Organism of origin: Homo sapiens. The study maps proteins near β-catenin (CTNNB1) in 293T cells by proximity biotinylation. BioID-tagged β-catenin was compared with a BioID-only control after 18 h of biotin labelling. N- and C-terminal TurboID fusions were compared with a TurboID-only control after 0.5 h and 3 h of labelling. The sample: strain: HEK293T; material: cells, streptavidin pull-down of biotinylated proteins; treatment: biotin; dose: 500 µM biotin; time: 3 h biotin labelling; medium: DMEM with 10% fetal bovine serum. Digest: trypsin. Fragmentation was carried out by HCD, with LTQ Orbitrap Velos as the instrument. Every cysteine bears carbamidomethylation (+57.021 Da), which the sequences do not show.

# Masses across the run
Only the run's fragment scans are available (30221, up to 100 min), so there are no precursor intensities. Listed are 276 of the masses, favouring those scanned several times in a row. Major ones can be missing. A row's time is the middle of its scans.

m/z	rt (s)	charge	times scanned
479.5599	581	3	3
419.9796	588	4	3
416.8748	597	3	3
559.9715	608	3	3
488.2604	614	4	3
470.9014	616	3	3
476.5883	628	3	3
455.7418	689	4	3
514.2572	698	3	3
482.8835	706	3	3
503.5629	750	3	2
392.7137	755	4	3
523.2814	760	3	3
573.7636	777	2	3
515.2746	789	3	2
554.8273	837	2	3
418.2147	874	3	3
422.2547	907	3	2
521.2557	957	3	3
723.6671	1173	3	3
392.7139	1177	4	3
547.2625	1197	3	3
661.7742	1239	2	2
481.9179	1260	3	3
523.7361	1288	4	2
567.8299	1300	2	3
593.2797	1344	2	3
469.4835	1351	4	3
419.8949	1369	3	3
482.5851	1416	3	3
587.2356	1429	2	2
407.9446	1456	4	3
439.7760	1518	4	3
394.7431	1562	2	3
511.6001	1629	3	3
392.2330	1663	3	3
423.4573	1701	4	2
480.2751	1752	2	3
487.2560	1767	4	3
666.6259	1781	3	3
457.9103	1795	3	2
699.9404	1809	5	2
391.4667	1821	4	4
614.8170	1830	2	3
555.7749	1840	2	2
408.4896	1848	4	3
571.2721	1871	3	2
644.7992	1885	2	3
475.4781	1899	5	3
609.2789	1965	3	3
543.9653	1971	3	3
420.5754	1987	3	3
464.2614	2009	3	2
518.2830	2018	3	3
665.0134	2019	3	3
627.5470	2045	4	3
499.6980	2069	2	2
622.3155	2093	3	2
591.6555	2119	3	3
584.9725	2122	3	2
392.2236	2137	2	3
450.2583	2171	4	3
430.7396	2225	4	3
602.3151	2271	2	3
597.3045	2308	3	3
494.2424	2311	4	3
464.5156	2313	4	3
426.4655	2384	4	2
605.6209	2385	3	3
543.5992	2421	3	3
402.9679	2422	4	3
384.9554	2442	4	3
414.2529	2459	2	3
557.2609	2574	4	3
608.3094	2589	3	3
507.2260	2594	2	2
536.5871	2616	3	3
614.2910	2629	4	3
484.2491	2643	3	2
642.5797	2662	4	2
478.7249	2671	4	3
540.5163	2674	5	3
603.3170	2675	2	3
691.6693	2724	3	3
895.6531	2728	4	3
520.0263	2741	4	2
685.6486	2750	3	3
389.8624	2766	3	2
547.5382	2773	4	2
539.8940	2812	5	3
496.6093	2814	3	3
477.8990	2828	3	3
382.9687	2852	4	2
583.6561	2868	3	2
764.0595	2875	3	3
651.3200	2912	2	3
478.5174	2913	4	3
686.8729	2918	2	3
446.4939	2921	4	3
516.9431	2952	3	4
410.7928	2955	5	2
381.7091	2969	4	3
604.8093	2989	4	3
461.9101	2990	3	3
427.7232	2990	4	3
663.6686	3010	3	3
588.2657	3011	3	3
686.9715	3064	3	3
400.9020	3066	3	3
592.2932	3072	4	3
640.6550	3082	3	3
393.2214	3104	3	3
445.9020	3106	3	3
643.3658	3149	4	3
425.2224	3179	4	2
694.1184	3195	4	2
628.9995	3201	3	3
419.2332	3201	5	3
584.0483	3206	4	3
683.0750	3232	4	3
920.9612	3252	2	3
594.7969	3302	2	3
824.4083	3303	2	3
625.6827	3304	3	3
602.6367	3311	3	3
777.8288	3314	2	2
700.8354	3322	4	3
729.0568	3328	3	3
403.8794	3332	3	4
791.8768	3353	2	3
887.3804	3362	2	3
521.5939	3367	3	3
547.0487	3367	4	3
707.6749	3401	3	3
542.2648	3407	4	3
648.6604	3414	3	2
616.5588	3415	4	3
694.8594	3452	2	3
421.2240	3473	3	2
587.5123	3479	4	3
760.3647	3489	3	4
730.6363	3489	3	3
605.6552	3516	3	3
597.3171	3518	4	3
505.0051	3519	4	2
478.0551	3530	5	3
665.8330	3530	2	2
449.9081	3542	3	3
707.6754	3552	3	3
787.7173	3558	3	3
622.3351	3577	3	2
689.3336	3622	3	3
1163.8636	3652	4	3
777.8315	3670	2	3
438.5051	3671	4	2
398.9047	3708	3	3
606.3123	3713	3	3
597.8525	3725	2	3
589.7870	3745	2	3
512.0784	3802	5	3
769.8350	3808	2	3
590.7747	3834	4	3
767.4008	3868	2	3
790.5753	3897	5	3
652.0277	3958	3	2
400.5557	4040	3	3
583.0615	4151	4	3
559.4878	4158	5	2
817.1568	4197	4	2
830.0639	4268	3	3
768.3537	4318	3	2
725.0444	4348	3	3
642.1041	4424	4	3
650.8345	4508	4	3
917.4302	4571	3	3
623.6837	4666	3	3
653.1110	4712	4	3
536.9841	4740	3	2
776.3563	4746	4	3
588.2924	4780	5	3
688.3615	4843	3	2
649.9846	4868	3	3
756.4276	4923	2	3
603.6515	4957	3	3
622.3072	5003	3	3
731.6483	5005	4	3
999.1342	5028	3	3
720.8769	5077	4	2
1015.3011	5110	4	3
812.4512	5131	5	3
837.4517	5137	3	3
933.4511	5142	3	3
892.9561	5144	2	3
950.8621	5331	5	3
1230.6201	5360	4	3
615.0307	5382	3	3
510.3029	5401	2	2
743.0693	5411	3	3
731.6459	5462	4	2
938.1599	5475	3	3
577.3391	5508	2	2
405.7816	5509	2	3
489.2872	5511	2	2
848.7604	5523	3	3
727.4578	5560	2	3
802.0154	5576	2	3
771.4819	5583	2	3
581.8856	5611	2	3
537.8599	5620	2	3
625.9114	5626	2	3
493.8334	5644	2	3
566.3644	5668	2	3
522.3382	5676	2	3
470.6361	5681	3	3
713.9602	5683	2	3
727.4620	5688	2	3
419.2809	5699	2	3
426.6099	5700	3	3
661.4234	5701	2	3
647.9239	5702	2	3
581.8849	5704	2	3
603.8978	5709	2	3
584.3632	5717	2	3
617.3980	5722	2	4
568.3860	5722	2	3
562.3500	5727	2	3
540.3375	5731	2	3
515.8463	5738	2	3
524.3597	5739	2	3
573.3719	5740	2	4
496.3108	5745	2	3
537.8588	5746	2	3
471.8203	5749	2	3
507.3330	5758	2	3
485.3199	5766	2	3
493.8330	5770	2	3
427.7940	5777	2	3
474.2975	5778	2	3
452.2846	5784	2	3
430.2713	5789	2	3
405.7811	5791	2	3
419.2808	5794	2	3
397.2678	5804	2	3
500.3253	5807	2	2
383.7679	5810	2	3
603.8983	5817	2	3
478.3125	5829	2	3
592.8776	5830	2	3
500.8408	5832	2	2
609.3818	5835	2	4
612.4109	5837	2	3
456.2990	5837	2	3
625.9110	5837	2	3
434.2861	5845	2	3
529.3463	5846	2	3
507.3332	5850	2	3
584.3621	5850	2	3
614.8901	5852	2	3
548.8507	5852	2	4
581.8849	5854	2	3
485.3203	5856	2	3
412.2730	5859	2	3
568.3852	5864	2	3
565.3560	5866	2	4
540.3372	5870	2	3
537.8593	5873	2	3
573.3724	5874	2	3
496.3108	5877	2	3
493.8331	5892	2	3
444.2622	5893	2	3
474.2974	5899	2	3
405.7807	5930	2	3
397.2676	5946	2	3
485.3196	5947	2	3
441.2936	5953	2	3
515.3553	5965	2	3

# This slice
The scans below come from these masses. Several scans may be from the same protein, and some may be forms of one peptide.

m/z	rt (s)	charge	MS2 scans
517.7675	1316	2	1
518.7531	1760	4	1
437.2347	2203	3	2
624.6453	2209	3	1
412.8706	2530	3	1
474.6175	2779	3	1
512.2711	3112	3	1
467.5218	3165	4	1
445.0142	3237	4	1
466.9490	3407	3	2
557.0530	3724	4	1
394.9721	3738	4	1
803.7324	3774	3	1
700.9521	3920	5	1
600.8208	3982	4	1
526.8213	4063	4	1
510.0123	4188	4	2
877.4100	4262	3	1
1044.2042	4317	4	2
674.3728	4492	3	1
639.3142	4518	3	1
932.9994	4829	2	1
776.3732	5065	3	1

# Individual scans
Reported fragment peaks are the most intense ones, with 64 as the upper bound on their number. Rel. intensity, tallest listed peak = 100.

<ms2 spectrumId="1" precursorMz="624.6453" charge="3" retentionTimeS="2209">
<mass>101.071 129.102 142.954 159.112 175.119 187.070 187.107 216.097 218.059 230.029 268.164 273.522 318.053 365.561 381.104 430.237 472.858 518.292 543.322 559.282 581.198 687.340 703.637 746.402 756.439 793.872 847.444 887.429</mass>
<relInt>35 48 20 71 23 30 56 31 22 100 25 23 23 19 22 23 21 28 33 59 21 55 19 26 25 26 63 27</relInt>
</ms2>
Peak assignments:
- y1 +R, 175.119
- y4 +ASP, 430.237
- y5 +E, 559.282
- y6 +Q, 687.340
- y16++, 793.872
- b2 +VS, 187.107
- b3-H2O, 268.164
- a2, 159.112
- imm(Q), 101.071
Putative peptide: VSVDAGRGGGESLQEASPR, 90%
From: Isoform 5 of RNA-binding protein 10 (RBM10, P98175-5)

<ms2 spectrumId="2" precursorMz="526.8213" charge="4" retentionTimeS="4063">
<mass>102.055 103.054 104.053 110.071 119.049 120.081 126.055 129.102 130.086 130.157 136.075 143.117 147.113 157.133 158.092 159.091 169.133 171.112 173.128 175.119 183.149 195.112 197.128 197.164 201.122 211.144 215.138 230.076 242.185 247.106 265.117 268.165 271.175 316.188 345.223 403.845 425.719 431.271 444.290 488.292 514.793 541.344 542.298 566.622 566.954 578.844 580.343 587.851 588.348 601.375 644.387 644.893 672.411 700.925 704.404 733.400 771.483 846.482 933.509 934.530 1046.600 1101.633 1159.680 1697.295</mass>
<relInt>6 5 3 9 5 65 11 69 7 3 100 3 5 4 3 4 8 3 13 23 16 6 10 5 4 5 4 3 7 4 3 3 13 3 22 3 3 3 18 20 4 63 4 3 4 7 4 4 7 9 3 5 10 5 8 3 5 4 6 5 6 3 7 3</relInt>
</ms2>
Peak assignments:
- y1 +R, 175.119
- y3 +AV, 345.223
- y4 +V, 444.290
- y5 +P, 541.344
- y5++, 271.175
- y6 +Y, 704.404
- b2 +KL, 242.185
- b11++, 587.851
- b12++ +L, 644.387
- b13++ +L, 700.925
- y1-NH3, 158.092
- b11-H2O++, 578.844
- internal VA-CO, 143.117
- internal PV-CO, 169.133
- internal VA, 171.112
- internal LS-CO, 173.128
- internal LP-CO, 183.149
- internal PV, 197.128
- internal LS, 201.122
- internal LP, 211.144
- internal PVA, 268.165
- imm(E), 102.055
- imm(H), 110.071
- imm(Y), 136.075
- b12++ isotope, 644.893
Putative peptide: KLPIKGAEHLSLLYPVAVR, 90%
From: SH2 domain-containing adapter protein B (SHB, Q15464)

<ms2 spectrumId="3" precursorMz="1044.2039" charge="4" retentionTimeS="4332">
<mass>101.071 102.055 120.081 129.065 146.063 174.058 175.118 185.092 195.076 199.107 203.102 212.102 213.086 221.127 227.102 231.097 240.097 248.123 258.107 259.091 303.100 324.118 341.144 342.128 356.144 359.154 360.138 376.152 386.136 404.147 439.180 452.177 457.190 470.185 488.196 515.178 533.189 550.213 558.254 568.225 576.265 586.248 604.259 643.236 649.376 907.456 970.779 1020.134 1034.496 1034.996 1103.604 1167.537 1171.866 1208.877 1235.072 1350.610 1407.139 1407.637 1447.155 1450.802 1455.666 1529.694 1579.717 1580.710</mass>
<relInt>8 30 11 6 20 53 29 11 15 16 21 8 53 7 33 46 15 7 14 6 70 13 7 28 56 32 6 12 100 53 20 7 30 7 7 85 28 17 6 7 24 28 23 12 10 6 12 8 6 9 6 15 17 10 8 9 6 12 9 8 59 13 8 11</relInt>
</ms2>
Peak assignments:
- y1 +R, 175.118
- y5, 649.376
- y7 +EE, 907.456
- y9 +ME, 1167.537
- y17++, 1034.496
- y21++, 1235.072
- y24++ +NTE, 1407.139
- y25++ +P, 1455.666
- y25+++, 970.779
- y30+++, 1171.866
- b1 +(ac)-M, 174.058
- b2 +E, 303.100
- b3 +T, 404.147
- b4 +E, 533.189
- y25-NH3++, 1447.155
- b3-H2O, 386.136
- b4-H2O, 515.178
- b5-H2O, 643.236
- a1, 146.063
- a3, 376.152
- internal PE-CO, 199.107
- internal ET-CO, 203.102
- internal PN, 212.102
- internal ET-H2O, 213.086
- internal PE, 227.102
- internal ET, 231.097
- internal EQ-H2O, 240.097
- internal EQ, 258.107
- internal EE, 259.091
- internal TEQ-H2O, 341.144
- internal ETE-H2O, 342.128
- internal PEE, 356.144
- internal TEQ, 359.154
- internal ETE, 360.138
- internal PEET, 457.190
- internal ETEQ, 488.196
- internal PEETF, 604.259
- imm(Q), 101.071
- imm(E), 102.055
- imm(F), 120.081
- y17++ isotope, 1034.996
- y24++ isotope, 1407.637
Putative peptide: (ac)-METEQPEETFPNTETNGEFGKRPAEDMEEEQAFKR, 90%
From: Heterogeneous nuclear ribonucleoprotein K (HNRNPK, P61978)

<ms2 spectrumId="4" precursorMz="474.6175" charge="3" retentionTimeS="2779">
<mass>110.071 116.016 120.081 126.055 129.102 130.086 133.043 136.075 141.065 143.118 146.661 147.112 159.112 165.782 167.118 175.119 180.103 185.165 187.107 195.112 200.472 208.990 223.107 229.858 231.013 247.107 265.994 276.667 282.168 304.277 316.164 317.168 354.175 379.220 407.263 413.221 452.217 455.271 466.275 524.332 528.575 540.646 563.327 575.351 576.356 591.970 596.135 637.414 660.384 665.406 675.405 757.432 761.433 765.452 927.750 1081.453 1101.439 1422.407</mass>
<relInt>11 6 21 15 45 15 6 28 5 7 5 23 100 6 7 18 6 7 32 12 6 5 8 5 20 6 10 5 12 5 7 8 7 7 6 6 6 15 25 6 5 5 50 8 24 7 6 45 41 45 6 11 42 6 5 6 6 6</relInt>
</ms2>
Peak assignments:
- y1 +R, 175.119
- y4 +PPP, 466.275
- y5 +P, 563.327
- y5++, 282.168
- y6 +P, 660.384
- y7 +P, 757.432
- y7++, 379.220
- b4, 455.271
- b5++ +P, 276.667
- b6 +L, 665.406
- a6, 637.414
Putative peptide: ARNLPLPPPPPPR, 99%
From: Heterogeneous nuclear ribonucleoprotein K (HNRNPK, P61978)

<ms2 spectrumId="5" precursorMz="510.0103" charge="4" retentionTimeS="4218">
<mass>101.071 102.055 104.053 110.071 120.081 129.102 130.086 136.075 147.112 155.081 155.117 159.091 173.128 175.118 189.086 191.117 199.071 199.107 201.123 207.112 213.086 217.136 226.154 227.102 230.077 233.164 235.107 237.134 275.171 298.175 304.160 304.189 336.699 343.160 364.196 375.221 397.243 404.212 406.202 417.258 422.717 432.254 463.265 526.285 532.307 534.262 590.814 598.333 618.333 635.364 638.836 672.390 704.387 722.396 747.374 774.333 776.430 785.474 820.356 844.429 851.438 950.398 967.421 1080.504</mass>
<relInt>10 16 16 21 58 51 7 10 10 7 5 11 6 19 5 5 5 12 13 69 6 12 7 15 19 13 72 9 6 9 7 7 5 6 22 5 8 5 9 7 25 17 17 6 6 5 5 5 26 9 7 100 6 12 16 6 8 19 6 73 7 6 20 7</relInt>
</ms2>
Peak assignments:
- y1 +R, 175.118
- y2 +E, 304.160
- y3 +K, 432.254
- y4 +W, 618.333
- y5 +E, 747.374
- y6 +P, 844.429
- y6++, 422.717
- b3 +LFR, 417.258
- b5 +FA, 635.364
- b6 +S, 722.396
- b7 +E, 851.438
- b9 +ND, 1080.504
- b6-H2O, 704.387
- a2, 233.164
- internal NDL, 343.160
- imm(E), 102.055
- imm(F), 120.081
- imm(W), 159.091
Putative peptide: LFRFASENDLPEWKER, 99%
From: Ran-specific GTPase-activating protein (RANBP1, P43487)

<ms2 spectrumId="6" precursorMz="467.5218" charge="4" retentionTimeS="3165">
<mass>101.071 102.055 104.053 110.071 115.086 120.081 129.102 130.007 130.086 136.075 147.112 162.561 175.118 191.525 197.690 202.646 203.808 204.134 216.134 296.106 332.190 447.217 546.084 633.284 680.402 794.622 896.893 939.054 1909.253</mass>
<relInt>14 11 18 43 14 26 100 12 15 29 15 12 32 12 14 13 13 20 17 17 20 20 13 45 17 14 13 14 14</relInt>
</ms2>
Peak assignments:
- y1 +K, 147.112
- y2 +G, 204.134
- y4 +GA, 332.190
- y5 +D, 447.217
- y7 +GE, 633.284
- b2 +SK, 216.134
- y1-H2O, 129.102
- y1-NH3, 130.086
- imm(E), 102.055
Putative peptide: SKLPAGKNVLLLGEDGAGK, 90%
From: Cytoplasmic dynein 1 light intermediate chain 1 (DYNC1LI1, Q9Y6G9)

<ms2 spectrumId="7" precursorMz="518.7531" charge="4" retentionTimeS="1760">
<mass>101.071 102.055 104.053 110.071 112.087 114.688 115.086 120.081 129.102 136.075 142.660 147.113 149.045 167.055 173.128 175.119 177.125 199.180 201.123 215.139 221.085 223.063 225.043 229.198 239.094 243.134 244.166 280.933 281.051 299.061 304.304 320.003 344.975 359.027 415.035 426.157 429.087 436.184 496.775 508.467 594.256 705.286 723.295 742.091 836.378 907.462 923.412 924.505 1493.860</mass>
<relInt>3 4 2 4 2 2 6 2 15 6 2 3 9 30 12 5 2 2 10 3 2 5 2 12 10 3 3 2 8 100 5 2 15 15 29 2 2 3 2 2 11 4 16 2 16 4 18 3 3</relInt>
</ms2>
Peak assignments: nothing assigned
Putative peptide: no reliable match

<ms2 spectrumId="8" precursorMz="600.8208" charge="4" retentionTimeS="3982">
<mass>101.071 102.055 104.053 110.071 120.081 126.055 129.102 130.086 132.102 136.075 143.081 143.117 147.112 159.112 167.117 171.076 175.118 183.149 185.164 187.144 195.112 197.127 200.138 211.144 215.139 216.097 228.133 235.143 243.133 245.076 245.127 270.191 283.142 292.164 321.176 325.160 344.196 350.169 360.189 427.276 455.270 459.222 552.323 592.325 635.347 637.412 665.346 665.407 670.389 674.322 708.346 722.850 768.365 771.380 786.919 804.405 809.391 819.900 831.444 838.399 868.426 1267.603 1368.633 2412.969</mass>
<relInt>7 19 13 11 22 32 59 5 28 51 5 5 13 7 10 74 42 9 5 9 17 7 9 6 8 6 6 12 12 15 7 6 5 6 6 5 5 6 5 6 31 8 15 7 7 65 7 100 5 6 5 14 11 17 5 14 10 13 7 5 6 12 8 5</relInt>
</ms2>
Compared with scan 4, the neutral mass is about 978.42 Da heavier. Recurring here: scan 4's b4, b6 and y1. Shifted by that mass, divided by the ion's charge: scan 4's y5++ to 771.380 (y14++ here), y7++ to 868.426 (y16++ here).
Peak assignments:
- y1 +R, 175.118
- y6, 768.365
- y12++, 674.322
- y13++ +P, 722.850
- y14++ +P, 771.380
- y15++ +P, 819.900
- y16++ +P, 868.426
- b4, 455.270
- b5 +P, 552.323
- b6 +L, 665.407
- b3-NH3, 325.160
- a4, 427.276
- a6, 637.412
- internal PPP, 292.164
- imm(M), 104.053
- imm(Y), 136.075
Putative peptide: ARNLPLPPPPPPRGGDLMAYDR, 90%
From: Heterogeneous nuclear ribonucleoprotein K (HNRNPK, P61978)

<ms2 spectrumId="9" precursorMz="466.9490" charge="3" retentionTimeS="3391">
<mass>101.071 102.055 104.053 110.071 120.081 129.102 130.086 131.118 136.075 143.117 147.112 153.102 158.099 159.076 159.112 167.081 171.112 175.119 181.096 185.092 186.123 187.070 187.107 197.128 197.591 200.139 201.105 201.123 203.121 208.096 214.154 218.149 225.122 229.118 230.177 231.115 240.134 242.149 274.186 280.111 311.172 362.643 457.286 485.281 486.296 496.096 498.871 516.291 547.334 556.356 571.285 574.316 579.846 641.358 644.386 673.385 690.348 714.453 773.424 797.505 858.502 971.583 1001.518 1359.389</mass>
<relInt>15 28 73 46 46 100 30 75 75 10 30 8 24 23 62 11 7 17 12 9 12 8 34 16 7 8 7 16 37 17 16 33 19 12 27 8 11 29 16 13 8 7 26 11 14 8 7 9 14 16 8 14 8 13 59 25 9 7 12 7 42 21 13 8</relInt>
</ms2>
Peak assignments:
- y1 +K, 147.112
- y2 +A, 218.149
- y5 +NEI, 574.316
- y6 +V, 673.385
- y8 +GK, 858.502
- y9 +L, 971.583
- y9++, 486.296
- b2 +LQ, 242.149
- y1-H2O, 129.102
- y1-NH3, 130.086
- y2-H2O, 200.139
- y2-NH3, 201.123
- b2-NH3, 225.122
- b3-H2O, 311.172
- a2, 214.154
- imm(Q), 101.071
- imm(E), 102.055
Putative peptide: LQSVLGKVNEIAK, 99%
From: Dynactin subunit 2 (DCTN2, Q13561)

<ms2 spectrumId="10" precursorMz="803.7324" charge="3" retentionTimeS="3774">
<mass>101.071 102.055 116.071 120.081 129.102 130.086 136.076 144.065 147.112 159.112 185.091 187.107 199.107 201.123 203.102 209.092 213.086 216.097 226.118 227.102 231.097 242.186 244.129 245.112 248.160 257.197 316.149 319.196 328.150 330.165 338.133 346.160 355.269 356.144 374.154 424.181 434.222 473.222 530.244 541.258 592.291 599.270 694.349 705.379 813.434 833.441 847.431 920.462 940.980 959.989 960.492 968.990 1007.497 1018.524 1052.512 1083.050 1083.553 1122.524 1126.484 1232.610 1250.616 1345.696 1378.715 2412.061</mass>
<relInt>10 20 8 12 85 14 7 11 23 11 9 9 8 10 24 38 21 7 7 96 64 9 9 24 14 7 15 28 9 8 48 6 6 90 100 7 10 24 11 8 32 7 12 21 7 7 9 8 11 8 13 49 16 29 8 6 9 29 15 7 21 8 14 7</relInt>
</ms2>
Peak assignments:
- y1 +K, 147.112
- y2 +T, 248.160
- y3 +A, 319.196
- y4 +D, 434.222
- y6 +GT, 592.291
- y7 +L, 705.379
- y8 +Q, 833.441
- y9 +S, 920.462
- y10 +S, 1007.497
- y11 +D, 1122.524
- y12 +K, 1250.616
- y13 +K, 1378.715
- y16++ +SEV, 847.431
- y19++ +GSV, 968.990
- y20++ +V, 1018.524
- y21++ +E, 1083.050
- b1 +(ac)-T, 144.065
- b2 +T, 245.112
- b3 +E, 374.154
- b4 +V, 473.222
- b5 +G, 530.244
- y1-H2O, 129.102
- y1-NH3, 130.086
- y12-H2O, 1232.610
- y19-H2O++, 959.989
- b2-H2O, 227.102
- b3-H2O, 356.144
- b6-H2O, 599.270
- a1, 116.071
- a3, 346.160
- internal SV-CO, 159.112
- internal SV, 187.107
- internal TE-CO, 203.102
- internal TE-H2O, 213.086
- internal SQ, 216.097
- internal TE, 231.097
- internal KD, 244.129
- internal KK, 257.197
- internal VSE, 316.149
- internal TEV, 330.165
- imm(Q), 101.071
- imm(E), 102.055
- y19-H2O++ isotope, 960.492
- y21++ isotope, 1083.553
Putative peptide: (ac)-TTEVGSVSEVKKDSSQLGTDATK, 90%
From: Band 4.1-like protein 2 (EPB41L2, O43491)

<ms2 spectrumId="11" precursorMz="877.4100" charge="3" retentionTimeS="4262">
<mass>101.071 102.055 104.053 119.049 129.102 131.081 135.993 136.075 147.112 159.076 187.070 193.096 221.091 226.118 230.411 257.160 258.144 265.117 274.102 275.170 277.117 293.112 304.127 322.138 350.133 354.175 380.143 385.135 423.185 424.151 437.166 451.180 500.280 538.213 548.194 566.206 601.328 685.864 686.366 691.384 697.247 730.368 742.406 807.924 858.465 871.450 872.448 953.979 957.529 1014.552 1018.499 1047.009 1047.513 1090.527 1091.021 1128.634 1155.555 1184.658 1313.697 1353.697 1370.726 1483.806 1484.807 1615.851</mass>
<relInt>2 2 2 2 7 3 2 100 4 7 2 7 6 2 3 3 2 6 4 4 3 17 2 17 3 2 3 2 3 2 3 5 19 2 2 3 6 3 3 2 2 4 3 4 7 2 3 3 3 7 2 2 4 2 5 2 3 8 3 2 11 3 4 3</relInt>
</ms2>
Peak assignments:
- y1 +K, 147.112
- y2 +Q, 275.170
- y4 +PQ, 500.280
- y5 +T, 601.328
- y6 +E, 730.368
- y7 +K, 858.465
- y8 +V, 957.529
- y9 +G, 1014.552
- y11 +GL, 1184.658
- y12 +E, 1313.697
- y13 +G, 1370.726
- y13++, 685.864
- y14 +L, 1483.806
- y14++, 742.406
- y15++ +M, 807.924
- y16++ +E, 872.448
- y17++ +Y, 953.979
- y18++ +E, 1018.499
- y19++ +G, 1047.009
- y20++ +S, 1090.527
- b2 +TG, 159.076
- b3 +Y, 322.138
- b4 +E, 451.180
- b5 +S, 538.213
- y1-H2O, 129.102
- y2-H2O, 257.160
- y2-NH3, 258.144
- y13-NH3, 1353.697
- b3-H2O, 304.127
- a2, 131.081
- a4, 423.185
- internal GE, 187.070
- internal GY-CO, 193.096
- internal GY, 221.091
- internal PQ, 226.118
- internal YE-CO, 265.117
- internal ESG, 274.102
- internal YE, 293.112
- internal GYE, 350.133
- internal PQQ, 354.175
- internal YES, 380.143
- internal YEM, 424.151
- internal GYES, 437.166
- imm(Q), 101.071
- imm(E), 102.055
- imm(M), 104.053
- imm(Y), 136.075
- y13++ isotope, 686.366
- y19++ isotope, 1047.513
- y20++ isotope, 1091.021
- y14 isotope, 1484.807
Putative peptide: TGYESGEYEMLGEGLGVKETPQQK, 99%
From: Dynactin subunit 2 (DCTN2, Q13561)

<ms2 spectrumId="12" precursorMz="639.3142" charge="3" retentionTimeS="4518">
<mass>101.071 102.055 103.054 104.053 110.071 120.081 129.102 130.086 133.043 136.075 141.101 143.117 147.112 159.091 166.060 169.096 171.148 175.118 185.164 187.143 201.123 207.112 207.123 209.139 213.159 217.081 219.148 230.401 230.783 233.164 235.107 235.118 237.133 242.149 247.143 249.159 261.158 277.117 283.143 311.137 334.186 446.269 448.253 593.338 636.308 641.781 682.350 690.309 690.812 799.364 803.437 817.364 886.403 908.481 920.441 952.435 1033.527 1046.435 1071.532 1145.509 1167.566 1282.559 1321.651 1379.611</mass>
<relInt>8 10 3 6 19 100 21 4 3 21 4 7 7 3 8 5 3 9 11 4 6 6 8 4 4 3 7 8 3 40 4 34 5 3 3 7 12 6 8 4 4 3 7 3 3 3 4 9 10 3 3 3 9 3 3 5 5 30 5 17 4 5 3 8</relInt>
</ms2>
Peak assignments:
- y1 +R, 175.118
- y5, 636.308
- y6 +Y, 799.364
- y7 +S, 886.403
- y8 +C, 1046.435
- y9 +V, 1145.509
- y10 +H, 1282.559
- y10++, 641.781
- y11 +P, 1379.611
- y11++, 690.309
- b2 +LF, 261.158
- a2, 233.164
- internal LS, 201.123
- internal PH-CO, 207.123
- internal HV-CO, 209.139
- internal PH, 235.118
- internal HV, 237.133
- internal FY-CO, 283.143
- internal FY, 311.137
- internal PHV, 334.186
- imm(H), 110.071
- imm(F), 120.081
- imm(C(cam)), 133.043
- imm(Y), 136.075
- y11++ isotope, 690.812
Putative peptide: LFYLPHVCSYTCLSR, 99%
From: Histone-lysine N-methyltransferase SETDB1 (SETDB1, Q15047)

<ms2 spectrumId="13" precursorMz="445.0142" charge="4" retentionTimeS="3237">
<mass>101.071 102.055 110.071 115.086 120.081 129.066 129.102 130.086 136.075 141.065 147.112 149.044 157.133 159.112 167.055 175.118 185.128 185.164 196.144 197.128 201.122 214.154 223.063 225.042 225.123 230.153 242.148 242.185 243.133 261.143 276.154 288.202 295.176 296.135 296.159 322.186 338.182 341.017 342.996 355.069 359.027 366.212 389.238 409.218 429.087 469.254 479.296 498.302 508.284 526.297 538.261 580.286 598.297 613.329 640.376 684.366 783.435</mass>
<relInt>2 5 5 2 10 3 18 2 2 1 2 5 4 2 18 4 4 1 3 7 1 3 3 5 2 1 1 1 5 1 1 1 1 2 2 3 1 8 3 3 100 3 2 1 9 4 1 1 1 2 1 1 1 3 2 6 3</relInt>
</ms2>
Peak assignments:
- y1 +K, 147.112
- y2 +E, 276.154
- y3 +L, 389.238
- y4 +H, 526.297
- y5 +S, 613.329
- y6 +A, 684.366
- y7 +V, 783.435
- b2 +QL, 242.148
- y1-H2O, 129.102
- y1-NH3, 130.086
- y4-H2O, 508.284
- b2-NH3, 225.123
- b3-H2O, 295.176
- b3-NH3, 296.159
- b4-H2O, 366.212
- b5-H2O, 479.296
- a1, 101.071
- a2, 214.154
- imm(E), 102.055
- imm(H), 110.071
Putative peptide: QLAALKQQLVASHLEK, 90%
From: Dynactin subunit 2 (DCTN2, Q13561)

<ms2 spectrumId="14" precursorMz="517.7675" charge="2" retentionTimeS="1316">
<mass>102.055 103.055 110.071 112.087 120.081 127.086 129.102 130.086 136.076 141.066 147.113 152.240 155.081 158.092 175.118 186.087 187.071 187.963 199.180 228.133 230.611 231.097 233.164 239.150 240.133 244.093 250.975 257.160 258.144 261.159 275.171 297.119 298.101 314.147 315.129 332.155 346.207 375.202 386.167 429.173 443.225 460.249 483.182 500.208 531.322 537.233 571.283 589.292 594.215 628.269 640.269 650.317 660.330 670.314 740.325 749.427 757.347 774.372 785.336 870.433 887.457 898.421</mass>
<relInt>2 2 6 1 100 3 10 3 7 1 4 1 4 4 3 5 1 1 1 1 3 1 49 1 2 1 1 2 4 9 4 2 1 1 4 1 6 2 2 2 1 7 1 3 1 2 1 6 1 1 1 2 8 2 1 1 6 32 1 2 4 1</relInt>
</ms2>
Peak assignments:
- y1 +K, 147.113
- y2 +Q, 275.171
- y3 +A, 346.207
- y4 +N, 460.249
- y5 +E, 589.292
- y6 +A, 660.330
- y7 +N, 774.372
- y8 +L, 887.457
- b2 +FL, 261.159
- b3 +N, 375.202
- y1-H2O, 129.102
- y1-NH3, 130.086
- y2-H2O, 257.160
- y2-NH3, 258.144
- y4-NH3, 443.225
- y5-H2O, 571.283
- y7-NH3, 757.347
- y8-NH3, 870.433
- a2, 233.164
- internal NA-CO, 158.092
- internal NA, 186.087
- internal LN, 228.133
- internal EN, 244.093
- internal NAE-H2O, 297.119
- internal NAQ, 314.147
- internal NAE, 315.129
- internal AENA, 386.167
- internal NAEN, 429.173
- imm(E), 102.055
- imm(F), 120.081
Putative peptide: FLNAENAQK, 99%
From: Ran-specific GTPase-activating protein (RANBP1, P43487)

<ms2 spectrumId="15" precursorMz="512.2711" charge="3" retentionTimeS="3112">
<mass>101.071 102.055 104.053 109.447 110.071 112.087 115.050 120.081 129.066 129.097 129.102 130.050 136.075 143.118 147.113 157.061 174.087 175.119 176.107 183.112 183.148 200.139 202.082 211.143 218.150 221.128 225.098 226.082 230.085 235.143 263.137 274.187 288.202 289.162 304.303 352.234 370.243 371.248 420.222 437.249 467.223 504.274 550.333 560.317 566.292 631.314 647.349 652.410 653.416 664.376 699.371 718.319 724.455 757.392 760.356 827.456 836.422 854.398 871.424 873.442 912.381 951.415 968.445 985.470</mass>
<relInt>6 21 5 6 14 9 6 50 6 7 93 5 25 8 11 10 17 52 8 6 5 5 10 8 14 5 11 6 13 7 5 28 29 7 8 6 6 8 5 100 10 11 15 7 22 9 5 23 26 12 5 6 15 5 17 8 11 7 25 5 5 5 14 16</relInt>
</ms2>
Peak assignments:
- y1 +R, 175.119
- y2 +V, 274.187
- y3 +Y, 437.249
- y4 +I, 550.333
- y5 +N, 664.376
- y7 +GD, 836.422
- b2 +NS, 202.082
- b6, 699.371
- b8 +GD, 871.424
- b9 +N, 985.470
- b11++ +IY, 631.314
- y3-NH3, 420.222
- y5-NH3, 647.349
- b8-NH3, 854.398
- b9-NH3, 968.445
- a2, 174.087
- imm(E), 102.055
- imm(R-NH3), 112.087
- imm(Y), 136.075
Putative peptide: NSLRVEGDNIYVR, 99%
From: Band 4.1-like protein 2 (EPB41L2, O43491)

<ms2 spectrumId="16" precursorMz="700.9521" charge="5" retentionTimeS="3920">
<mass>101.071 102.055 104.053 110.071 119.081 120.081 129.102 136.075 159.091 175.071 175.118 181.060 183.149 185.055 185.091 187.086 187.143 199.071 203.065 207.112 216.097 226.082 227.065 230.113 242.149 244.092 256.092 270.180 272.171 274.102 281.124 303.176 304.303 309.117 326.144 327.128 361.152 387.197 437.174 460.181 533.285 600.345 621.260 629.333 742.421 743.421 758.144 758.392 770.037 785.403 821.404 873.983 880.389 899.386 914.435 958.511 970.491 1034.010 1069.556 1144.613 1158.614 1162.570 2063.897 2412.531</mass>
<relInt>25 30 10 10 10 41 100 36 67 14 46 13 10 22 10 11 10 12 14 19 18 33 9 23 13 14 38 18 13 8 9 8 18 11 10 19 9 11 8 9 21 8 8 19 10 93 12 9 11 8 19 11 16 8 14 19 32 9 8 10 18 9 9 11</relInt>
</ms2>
Peak assignments:
- y1 +R, 175.118
- y3 +PD, 387.197
- y6 +GGK, 629.333
- y7 +I, 742.421
- y16++, 873.983
- y18++ +CC, 1034.010
- y20++ +QE, 1162.570
- b2 +EN, 244.092
- b2-H2O, 226.082
- b2-NH3, 227.065
- b3-H2O, 327.128
- b10-H2O, 1158.614
- a1, 102.055
- a2, 216.097
- internal HST, 326.144
- imm(Q), 101.071
- imm(H), 110.071
- imm(F), 120.081
- y7 isotope, 743.421
Putative peptide: ENTQTTIKLFQECCPHSTDRVVLIGGKPDR as its M+1 isotope, 90%
From: Heterogeneous nuclear ribonucleoprotein K (HNRNPK, P61978)

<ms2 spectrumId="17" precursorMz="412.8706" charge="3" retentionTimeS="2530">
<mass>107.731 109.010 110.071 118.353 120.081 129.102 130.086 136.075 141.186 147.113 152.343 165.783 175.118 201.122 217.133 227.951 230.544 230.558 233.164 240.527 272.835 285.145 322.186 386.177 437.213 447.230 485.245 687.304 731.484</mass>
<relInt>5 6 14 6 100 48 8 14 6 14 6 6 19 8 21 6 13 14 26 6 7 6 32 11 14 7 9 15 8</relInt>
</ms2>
Peak assignments:
- y1 +R, 175.118
- y2 +F, 322.186
- y3 +D, 437.213
- b3 +NRD, 386.177
- b4 +V, 485.245
- b6 +SD, 687.304
- imm(F), 120.081
Putative peptide: NRDVSDLDFR, 99%
From: RNA-binding protein 6 (RBM6, P78332)

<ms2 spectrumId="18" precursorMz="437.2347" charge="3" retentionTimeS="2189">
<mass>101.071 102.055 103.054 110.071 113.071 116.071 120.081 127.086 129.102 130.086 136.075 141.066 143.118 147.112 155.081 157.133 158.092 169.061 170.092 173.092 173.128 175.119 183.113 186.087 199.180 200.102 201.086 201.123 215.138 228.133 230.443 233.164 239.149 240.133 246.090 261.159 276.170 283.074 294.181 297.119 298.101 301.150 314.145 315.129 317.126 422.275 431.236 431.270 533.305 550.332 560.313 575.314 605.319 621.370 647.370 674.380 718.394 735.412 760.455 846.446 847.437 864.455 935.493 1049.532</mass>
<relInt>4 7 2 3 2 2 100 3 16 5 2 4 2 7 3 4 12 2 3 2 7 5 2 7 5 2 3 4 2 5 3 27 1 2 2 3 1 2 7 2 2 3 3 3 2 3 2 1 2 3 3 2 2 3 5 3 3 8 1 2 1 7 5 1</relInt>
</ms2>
Relative to scan 14, the neutral mass is about 275.16 Da heavier. The peaks in common include that scan's b2 and y1. Moved by the same mass: scan 14's y2 to 550.332 (y4 here), y3 to 621.370 (y5 here), y4 to 735.412 (y6 here), y5 to 864.455 (y7 here), y6 to 935.493 (y8 here).
Peak assignments:
- y1 +K, 147.112
- y2 +F, 294.181
- y3 +K, 422.275
- y4 +Q, 550.332
- y5 +A, 621.370
- y6 +N, 735.412
- y7 +E, 864.455
- y8 +A, 935.493
- y9 +N, 1049.532
- b2 +FL, 261.159
- y1-H2O, 129.102
- y1-NH3, 130.086
- y2-H2O, 276.170
- y4-NH3, 533.305
- y6-NH3, 718.394
- y7-H2O, 846.446
- y7-NH3, 847.437
- a2, 233.164
- internal NA-CO, 158.092
- internal AE-CO, 173.092
- internal NA, 186.087
- internal AQ, 200.102
- internal AE, 201.086
- internal LN, 228.133
- internal NAE-H2O, 297.119
- internal NAQ, 314.145
- internal NAE, 315.129
- imm(Q), 101.071
- imm(E), 102.055
- imm(F), 120.081
Putative peptide: FLNAENAQKFK, 99%
From: Ran-specific GTPase-activating protein (RANBP1, P43487)

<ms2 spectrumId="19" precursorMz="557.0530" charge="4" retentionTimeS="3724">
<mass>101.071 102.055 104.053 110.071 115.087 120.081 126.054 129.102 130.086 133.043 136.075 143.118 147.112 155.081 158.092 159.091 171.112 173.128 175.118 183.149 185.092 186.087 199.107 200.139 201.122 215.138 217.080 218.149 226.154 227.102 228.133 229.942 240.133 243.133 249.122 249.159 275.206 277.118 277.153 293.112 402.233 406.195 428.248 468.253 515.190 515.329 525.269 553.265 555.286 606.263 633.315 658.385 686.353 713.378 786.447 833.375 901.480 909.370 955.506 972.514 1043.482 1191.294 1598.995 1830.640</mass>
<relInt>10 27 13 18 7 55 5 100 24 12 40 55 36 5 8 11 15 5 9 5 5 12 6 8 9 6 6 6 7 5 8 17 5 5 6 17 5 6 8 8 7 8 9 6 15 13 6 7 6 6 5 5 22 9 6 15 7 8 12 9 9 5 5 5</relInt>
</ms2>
Peak assignments:
- y1 +K, 147.112
- y2 +A, 218.149
- y4 +PS, 402.233
- y9, 901.480
- y10 +A, 972.514
- b2 +GL, 171.112
- b7, 713.378
- b9 +LE, 955.506
- y1-H2O, 129.102
- y1-NH3, 130.086
- y2-H2O, 200.139
- y2-NH3, 201.122
- y5-H2O++, 228.133
- a2, 143.118
- internal GIKE, 428.248
- imm(Q), 101.071
- imm(E), 102.055
Putative peptide: GLDGIKELEIGQAGSQRAPSAK, 90%
From: Condensin complex subunit 1 (NCAPD2, Q15021)

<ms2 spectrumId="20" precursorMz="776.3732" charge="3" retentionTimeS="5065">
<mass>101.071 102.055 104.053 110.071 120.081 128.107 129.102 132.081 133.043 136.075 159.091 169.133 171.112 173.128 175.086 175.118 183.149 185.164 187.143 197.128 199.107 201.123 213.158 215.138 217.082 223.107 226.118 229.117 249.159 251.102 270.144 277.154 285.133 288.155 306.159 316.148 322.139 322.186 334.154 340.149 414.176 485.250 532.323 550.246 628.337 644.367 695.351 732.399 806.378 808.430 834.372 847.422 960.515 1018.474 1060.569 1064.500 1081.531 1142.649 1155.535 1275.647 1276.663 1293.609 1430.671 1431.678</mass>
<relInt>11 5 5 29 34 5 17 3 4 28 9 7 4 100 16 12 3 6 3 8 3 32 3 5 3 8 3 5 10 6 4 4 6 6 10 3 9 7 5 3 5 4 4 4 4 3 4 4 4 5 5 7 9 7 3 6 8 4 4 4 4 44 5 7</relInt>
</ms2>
Peak assignments:
- y1 +R, 175.118
- y2 +F, 322.186
- y3++ +E, 226.118
- y5 +IM, 695.351
- y6 +I, 808.430
- y9 +TGD, 1081.531
- y11 +PD, 1293.609
- y12 +H, 1430.671
- b2 +TV, 201.123
- b3 +S, 288.155
- y9-NH3, 1064.500
- b3-H2O, 270.144
- a2, 173.128
- internal AV, 171.112
- internal DT, 217.082
- internal SY-CO, 223.107
- internal VE, 229.117
- internal SY, 251.102
- internal FH, 285.133
- internal SYA, 322.139
- internal EFH, 414.176
- imm(E), 102.055
- imm(M), 104.053
- imm(H), 110.071
- imm(F), 120.081
- imm(Y), 136.075
- y12 isotope, 1431.678
Putative peptide: TVSYAVEFHPDTGDIIMEFR, 99%
From: Protein arginine N-methyltransferase 7 (PRMT7, Q9NVM4)

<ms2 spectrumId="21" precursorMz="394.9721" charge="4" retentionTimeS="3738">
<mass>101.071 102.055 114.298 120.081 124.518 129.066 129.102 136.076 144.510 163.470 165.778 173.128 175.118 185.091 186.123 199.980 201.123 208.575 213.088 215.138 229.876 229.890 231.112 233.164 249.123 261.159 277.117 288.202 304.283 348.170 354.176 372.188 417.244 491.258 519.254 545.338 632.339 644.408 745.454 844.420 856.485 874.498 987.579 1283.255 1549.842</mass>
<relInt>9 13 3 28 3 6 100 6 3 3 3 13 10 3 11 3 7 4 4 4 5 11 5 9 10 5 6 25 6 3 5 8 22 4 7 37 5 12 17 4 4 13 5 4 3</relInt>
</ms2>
Peak assignments:
- y1 +R, 175.118
- y2 +L, 288.202
- y3 +E, 417.244
- y4 +K, 545.338
- y5 +V, 644.408
- y6 +T, 745.454
- y7 +E, 874.498
- y8 +L, 987.579
- b2 +AG, 129.066
- y7-H2O, 856.485
- a2, 101.071
- internal TV-CO, 173.128
- internal GK, 186.123
- internal TV, 201.123
- internal FL-CO, 233.164
- internal EF-CO, 249.123
- internal FL, 261.159
- internal EF, 277.117
- internal GGKE, 372.188
- imm(E), 102.055
- imm(F), 120.081
Putative peptide: AGGKEFLETVKELR, 99%
From: Core histone macro-H2A.2 (MACROH2A2, Q9P0M6)

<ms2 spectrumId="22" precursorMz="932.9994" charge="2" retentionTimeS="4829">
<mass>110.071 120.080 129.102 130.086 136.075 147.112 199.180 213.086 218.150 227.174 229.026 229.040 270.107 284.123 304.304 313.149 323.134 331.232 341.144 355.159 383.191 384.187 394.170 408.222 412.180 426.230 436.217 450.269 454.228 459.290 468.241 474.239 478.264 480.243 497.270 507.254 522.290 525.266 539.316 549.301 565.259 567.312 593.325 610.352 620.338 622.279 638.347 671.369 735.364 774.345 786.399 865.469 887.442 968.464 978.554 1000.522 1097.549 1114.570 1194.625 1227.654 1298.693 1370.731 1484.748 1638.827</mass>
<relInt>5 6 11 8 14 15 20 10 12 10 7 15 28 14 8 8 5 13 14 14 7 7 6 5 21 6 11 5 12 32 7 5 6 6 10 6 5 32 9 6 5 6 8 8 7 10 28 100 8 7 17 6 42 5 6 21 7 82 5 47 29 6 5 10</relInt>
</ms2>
Peak assignments:
- y1 +K, 147.112
- y2 +A, 218.150
- y3 +L, 331.232
- y5 +GA, 459.290
- y7 +PD, 671.369
- y8 +D, 786.399
- y9 +T, 887.442
- y10 +L, 1000.522
- y11 +N, 1114.570
- y12 +I, 1227.654
- y13 +A, 1298.693
- y15 +DA, 1484.748
- y17 +GP, 1638.827
- b2 +LL, 227.174
- b6, 567.312
- b7 +A, 638.347
- b9 +IN, 865.469
- b10 +L, 978.554
- b12 +TD, 1194.625
- y1-H2O, 129.102
- y1-NH3, 130.086
- y11-NH3, 1097.549
- b5-H2O, 478.264
- b6-H2O, 549.301
- b7-H2O, 620.338
- a2, 199.180
- a6, 539.316
- a7, 610.352
- internal PD, 213.086
- internal GPD, 270.107
- internal PDA, 284.123
- internal GPDA, 341.144
- internal PDAA, 355.159
- internal LGPD, 383.191
- internal PDGAL, 454.228
- internal PDAAI, 468.241
- internal PDGALA, 525.266
Putative peptide: LLGPDAAINLTDPDGALAK, 99%
From: Dynactin subunit 2 (DCTN2, Q13561)

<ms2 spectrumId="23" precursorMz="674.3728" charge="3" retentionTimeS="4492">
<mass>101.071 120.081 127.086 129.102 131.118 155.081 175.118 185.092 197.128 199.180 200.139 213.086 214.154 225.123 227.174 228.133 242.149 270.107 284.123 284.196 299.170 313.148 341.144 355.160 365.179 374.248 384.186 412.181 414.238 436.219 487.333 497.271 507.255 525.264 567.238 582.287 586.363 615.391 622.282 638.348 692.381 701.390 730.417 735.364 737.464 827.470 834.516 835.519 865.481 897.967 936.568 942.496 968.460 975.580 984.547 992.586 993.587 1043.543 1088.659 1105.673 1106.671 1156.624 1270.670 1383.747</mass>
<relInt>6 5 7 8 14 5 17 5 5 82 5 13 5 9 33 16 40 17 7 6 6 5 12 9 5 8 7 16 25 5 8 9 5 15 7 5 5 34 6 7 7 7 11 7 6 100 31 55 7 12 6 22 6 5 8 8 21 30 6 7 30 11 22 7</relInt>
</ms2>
Relative to scan 22, this peptide measures about 156.11 Da heavier. Shared peaks include scan 22's b2, b7 and b9. Moved by the same mass: that scan's y3 to 487.333 (y4 here), y5 to 615.391 (y6 here), y7 to 827.470 (y8 here), y8 to 942.496 (y9 here), y9 to 1043.543 (y10 here).
Peak assignments:
- y1 +R, 175.118
- y3 +AK, 374.248
- y4 +L, 487.333
- y6 +GA, 615.391
- y7 +D, 730.417
- y8 +P, 827.470
- y8++, 414.238
- y9 +D, 942.496
- y10 +T, 1043.543
- y11 +L, 1156.624
- y12 +N, 1270.670
- y13 +I, 1383.747
- y13++, 692.381
- y18++, 897.967
- b2 +LL, 227.174
- b3 +G, 284.196
- b7, 638.348
- b9 +IN, 865.481
- a2, 199.180
- internal GP-CO, 127.086
- internal GP, 155.081
- internal PD-CO, 185.092
- internal AK, 200.139
- internal PD, 213.086
- internal IN, 228.133
- internal GAL, 242.149
- internal GPD, 270.107
- internal PDA, 284.123
- internal AIN, 299.170
- internal GPDA, 341.144
- internal PDAA, 355.160
- internal PDGALA, 525.264
- internal PDAAIN, 582.287
Putative peptide: LLGPDAAINLTDPDGALAKR, 99%
From: Dynactin subunit 2 (DCTN2, Q13561)

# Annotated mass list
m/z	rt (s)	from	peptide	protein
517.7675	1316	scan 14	FLNAENAQK	RANBP1
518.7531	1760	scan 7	unassigned	-
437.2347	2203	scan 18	FLNAENAQKFK	RANBP1
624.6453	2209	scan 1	VSVDAGRGGGESLQEASPR	RBM10
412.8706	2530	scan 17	NRDVSDLDFR	RBM6
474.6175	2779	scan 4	ARNLPLPPPPPPR	HNRNPK
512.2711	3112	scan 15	NSLRVEGDNIYVR	EPB41L2
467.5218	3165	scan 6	SKLPAGKNVLLLGEDGAGK	DYNC1LI1
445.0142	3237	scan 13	QLAALKQQLVASHLEK	DCTN2
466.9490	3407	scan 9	LQSVLGKVNEIAK	DCTN2
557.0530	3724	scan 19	GLDGIKELEIGQAGSQRAPSAK	NCAPD2
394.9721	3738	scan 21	AGGKEFLETVKELR	MACROH2A2
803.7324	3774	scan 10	(ac)-TTEVGSVSEVKKDSSQLGTDATK	EPB41L2
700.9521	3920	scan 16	ENTQTTIKLFQECCPHSTDRVVLIGGKPDR as its M+1 isotope	HNRNPK
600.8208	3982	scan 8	ARNLPLPPPPPPRGGDLMAYDR	HNRNPK
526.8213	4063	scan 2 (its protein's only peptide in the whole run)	KLPIKGAEHLSLLYPVAVR	SHB (rests on one peptide)
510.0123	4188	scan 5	LFRFASENDLPEWKER	RANBP1
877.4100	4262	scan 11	TGYESGEYEMLGEGLGVKETPQQK	DCTN2
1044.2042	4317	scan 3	(ac)-METEQPEETFPNTETNGEFGKRPAEDMEEEQAFKR	HNRNPK
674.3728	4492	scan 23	LLGPDAAINLTDPDGALAKR	DCTN2
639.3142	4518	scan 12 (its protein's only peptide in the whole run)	LFYLPHVCSYTCLSR	SETDB1 (rests on one peptide)
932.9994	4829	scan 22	LLGPDAAINLTDPDGALAK	DCTN2
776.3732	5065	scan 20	TVSYAVEFHPDTGDIIMEFR	PRMT7

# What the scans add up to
- Scans 3, 4, 8 and 16: 4 peptides of Heterogeneous nuclear ribonucleoprotein K (HNRNPK, P61978). These scans cover residues 1-35, 172-201 and 304-325 of its 463 residues.
- Scans 5, 14 and 18: 3 peptides of Ran-specific GTPase-activating protein (RANBP1, P43487). These scans cover residues 55-70 and 142-152 of its 201 residues.
- Scans 9, 11, 13, 22 and 23: 5 peptides of Dynactin subunit 2 (DCTN2, Q13561). These scans cover residues 79-102, 141-176 and 283-295 of its 401 residues.
- Scans 10 and 15: 2 peptides of Band 4.1-like protein 2 (EPB41L2, O43491). These scans cover residues 2-24 and 613-625 of its 1005 residues.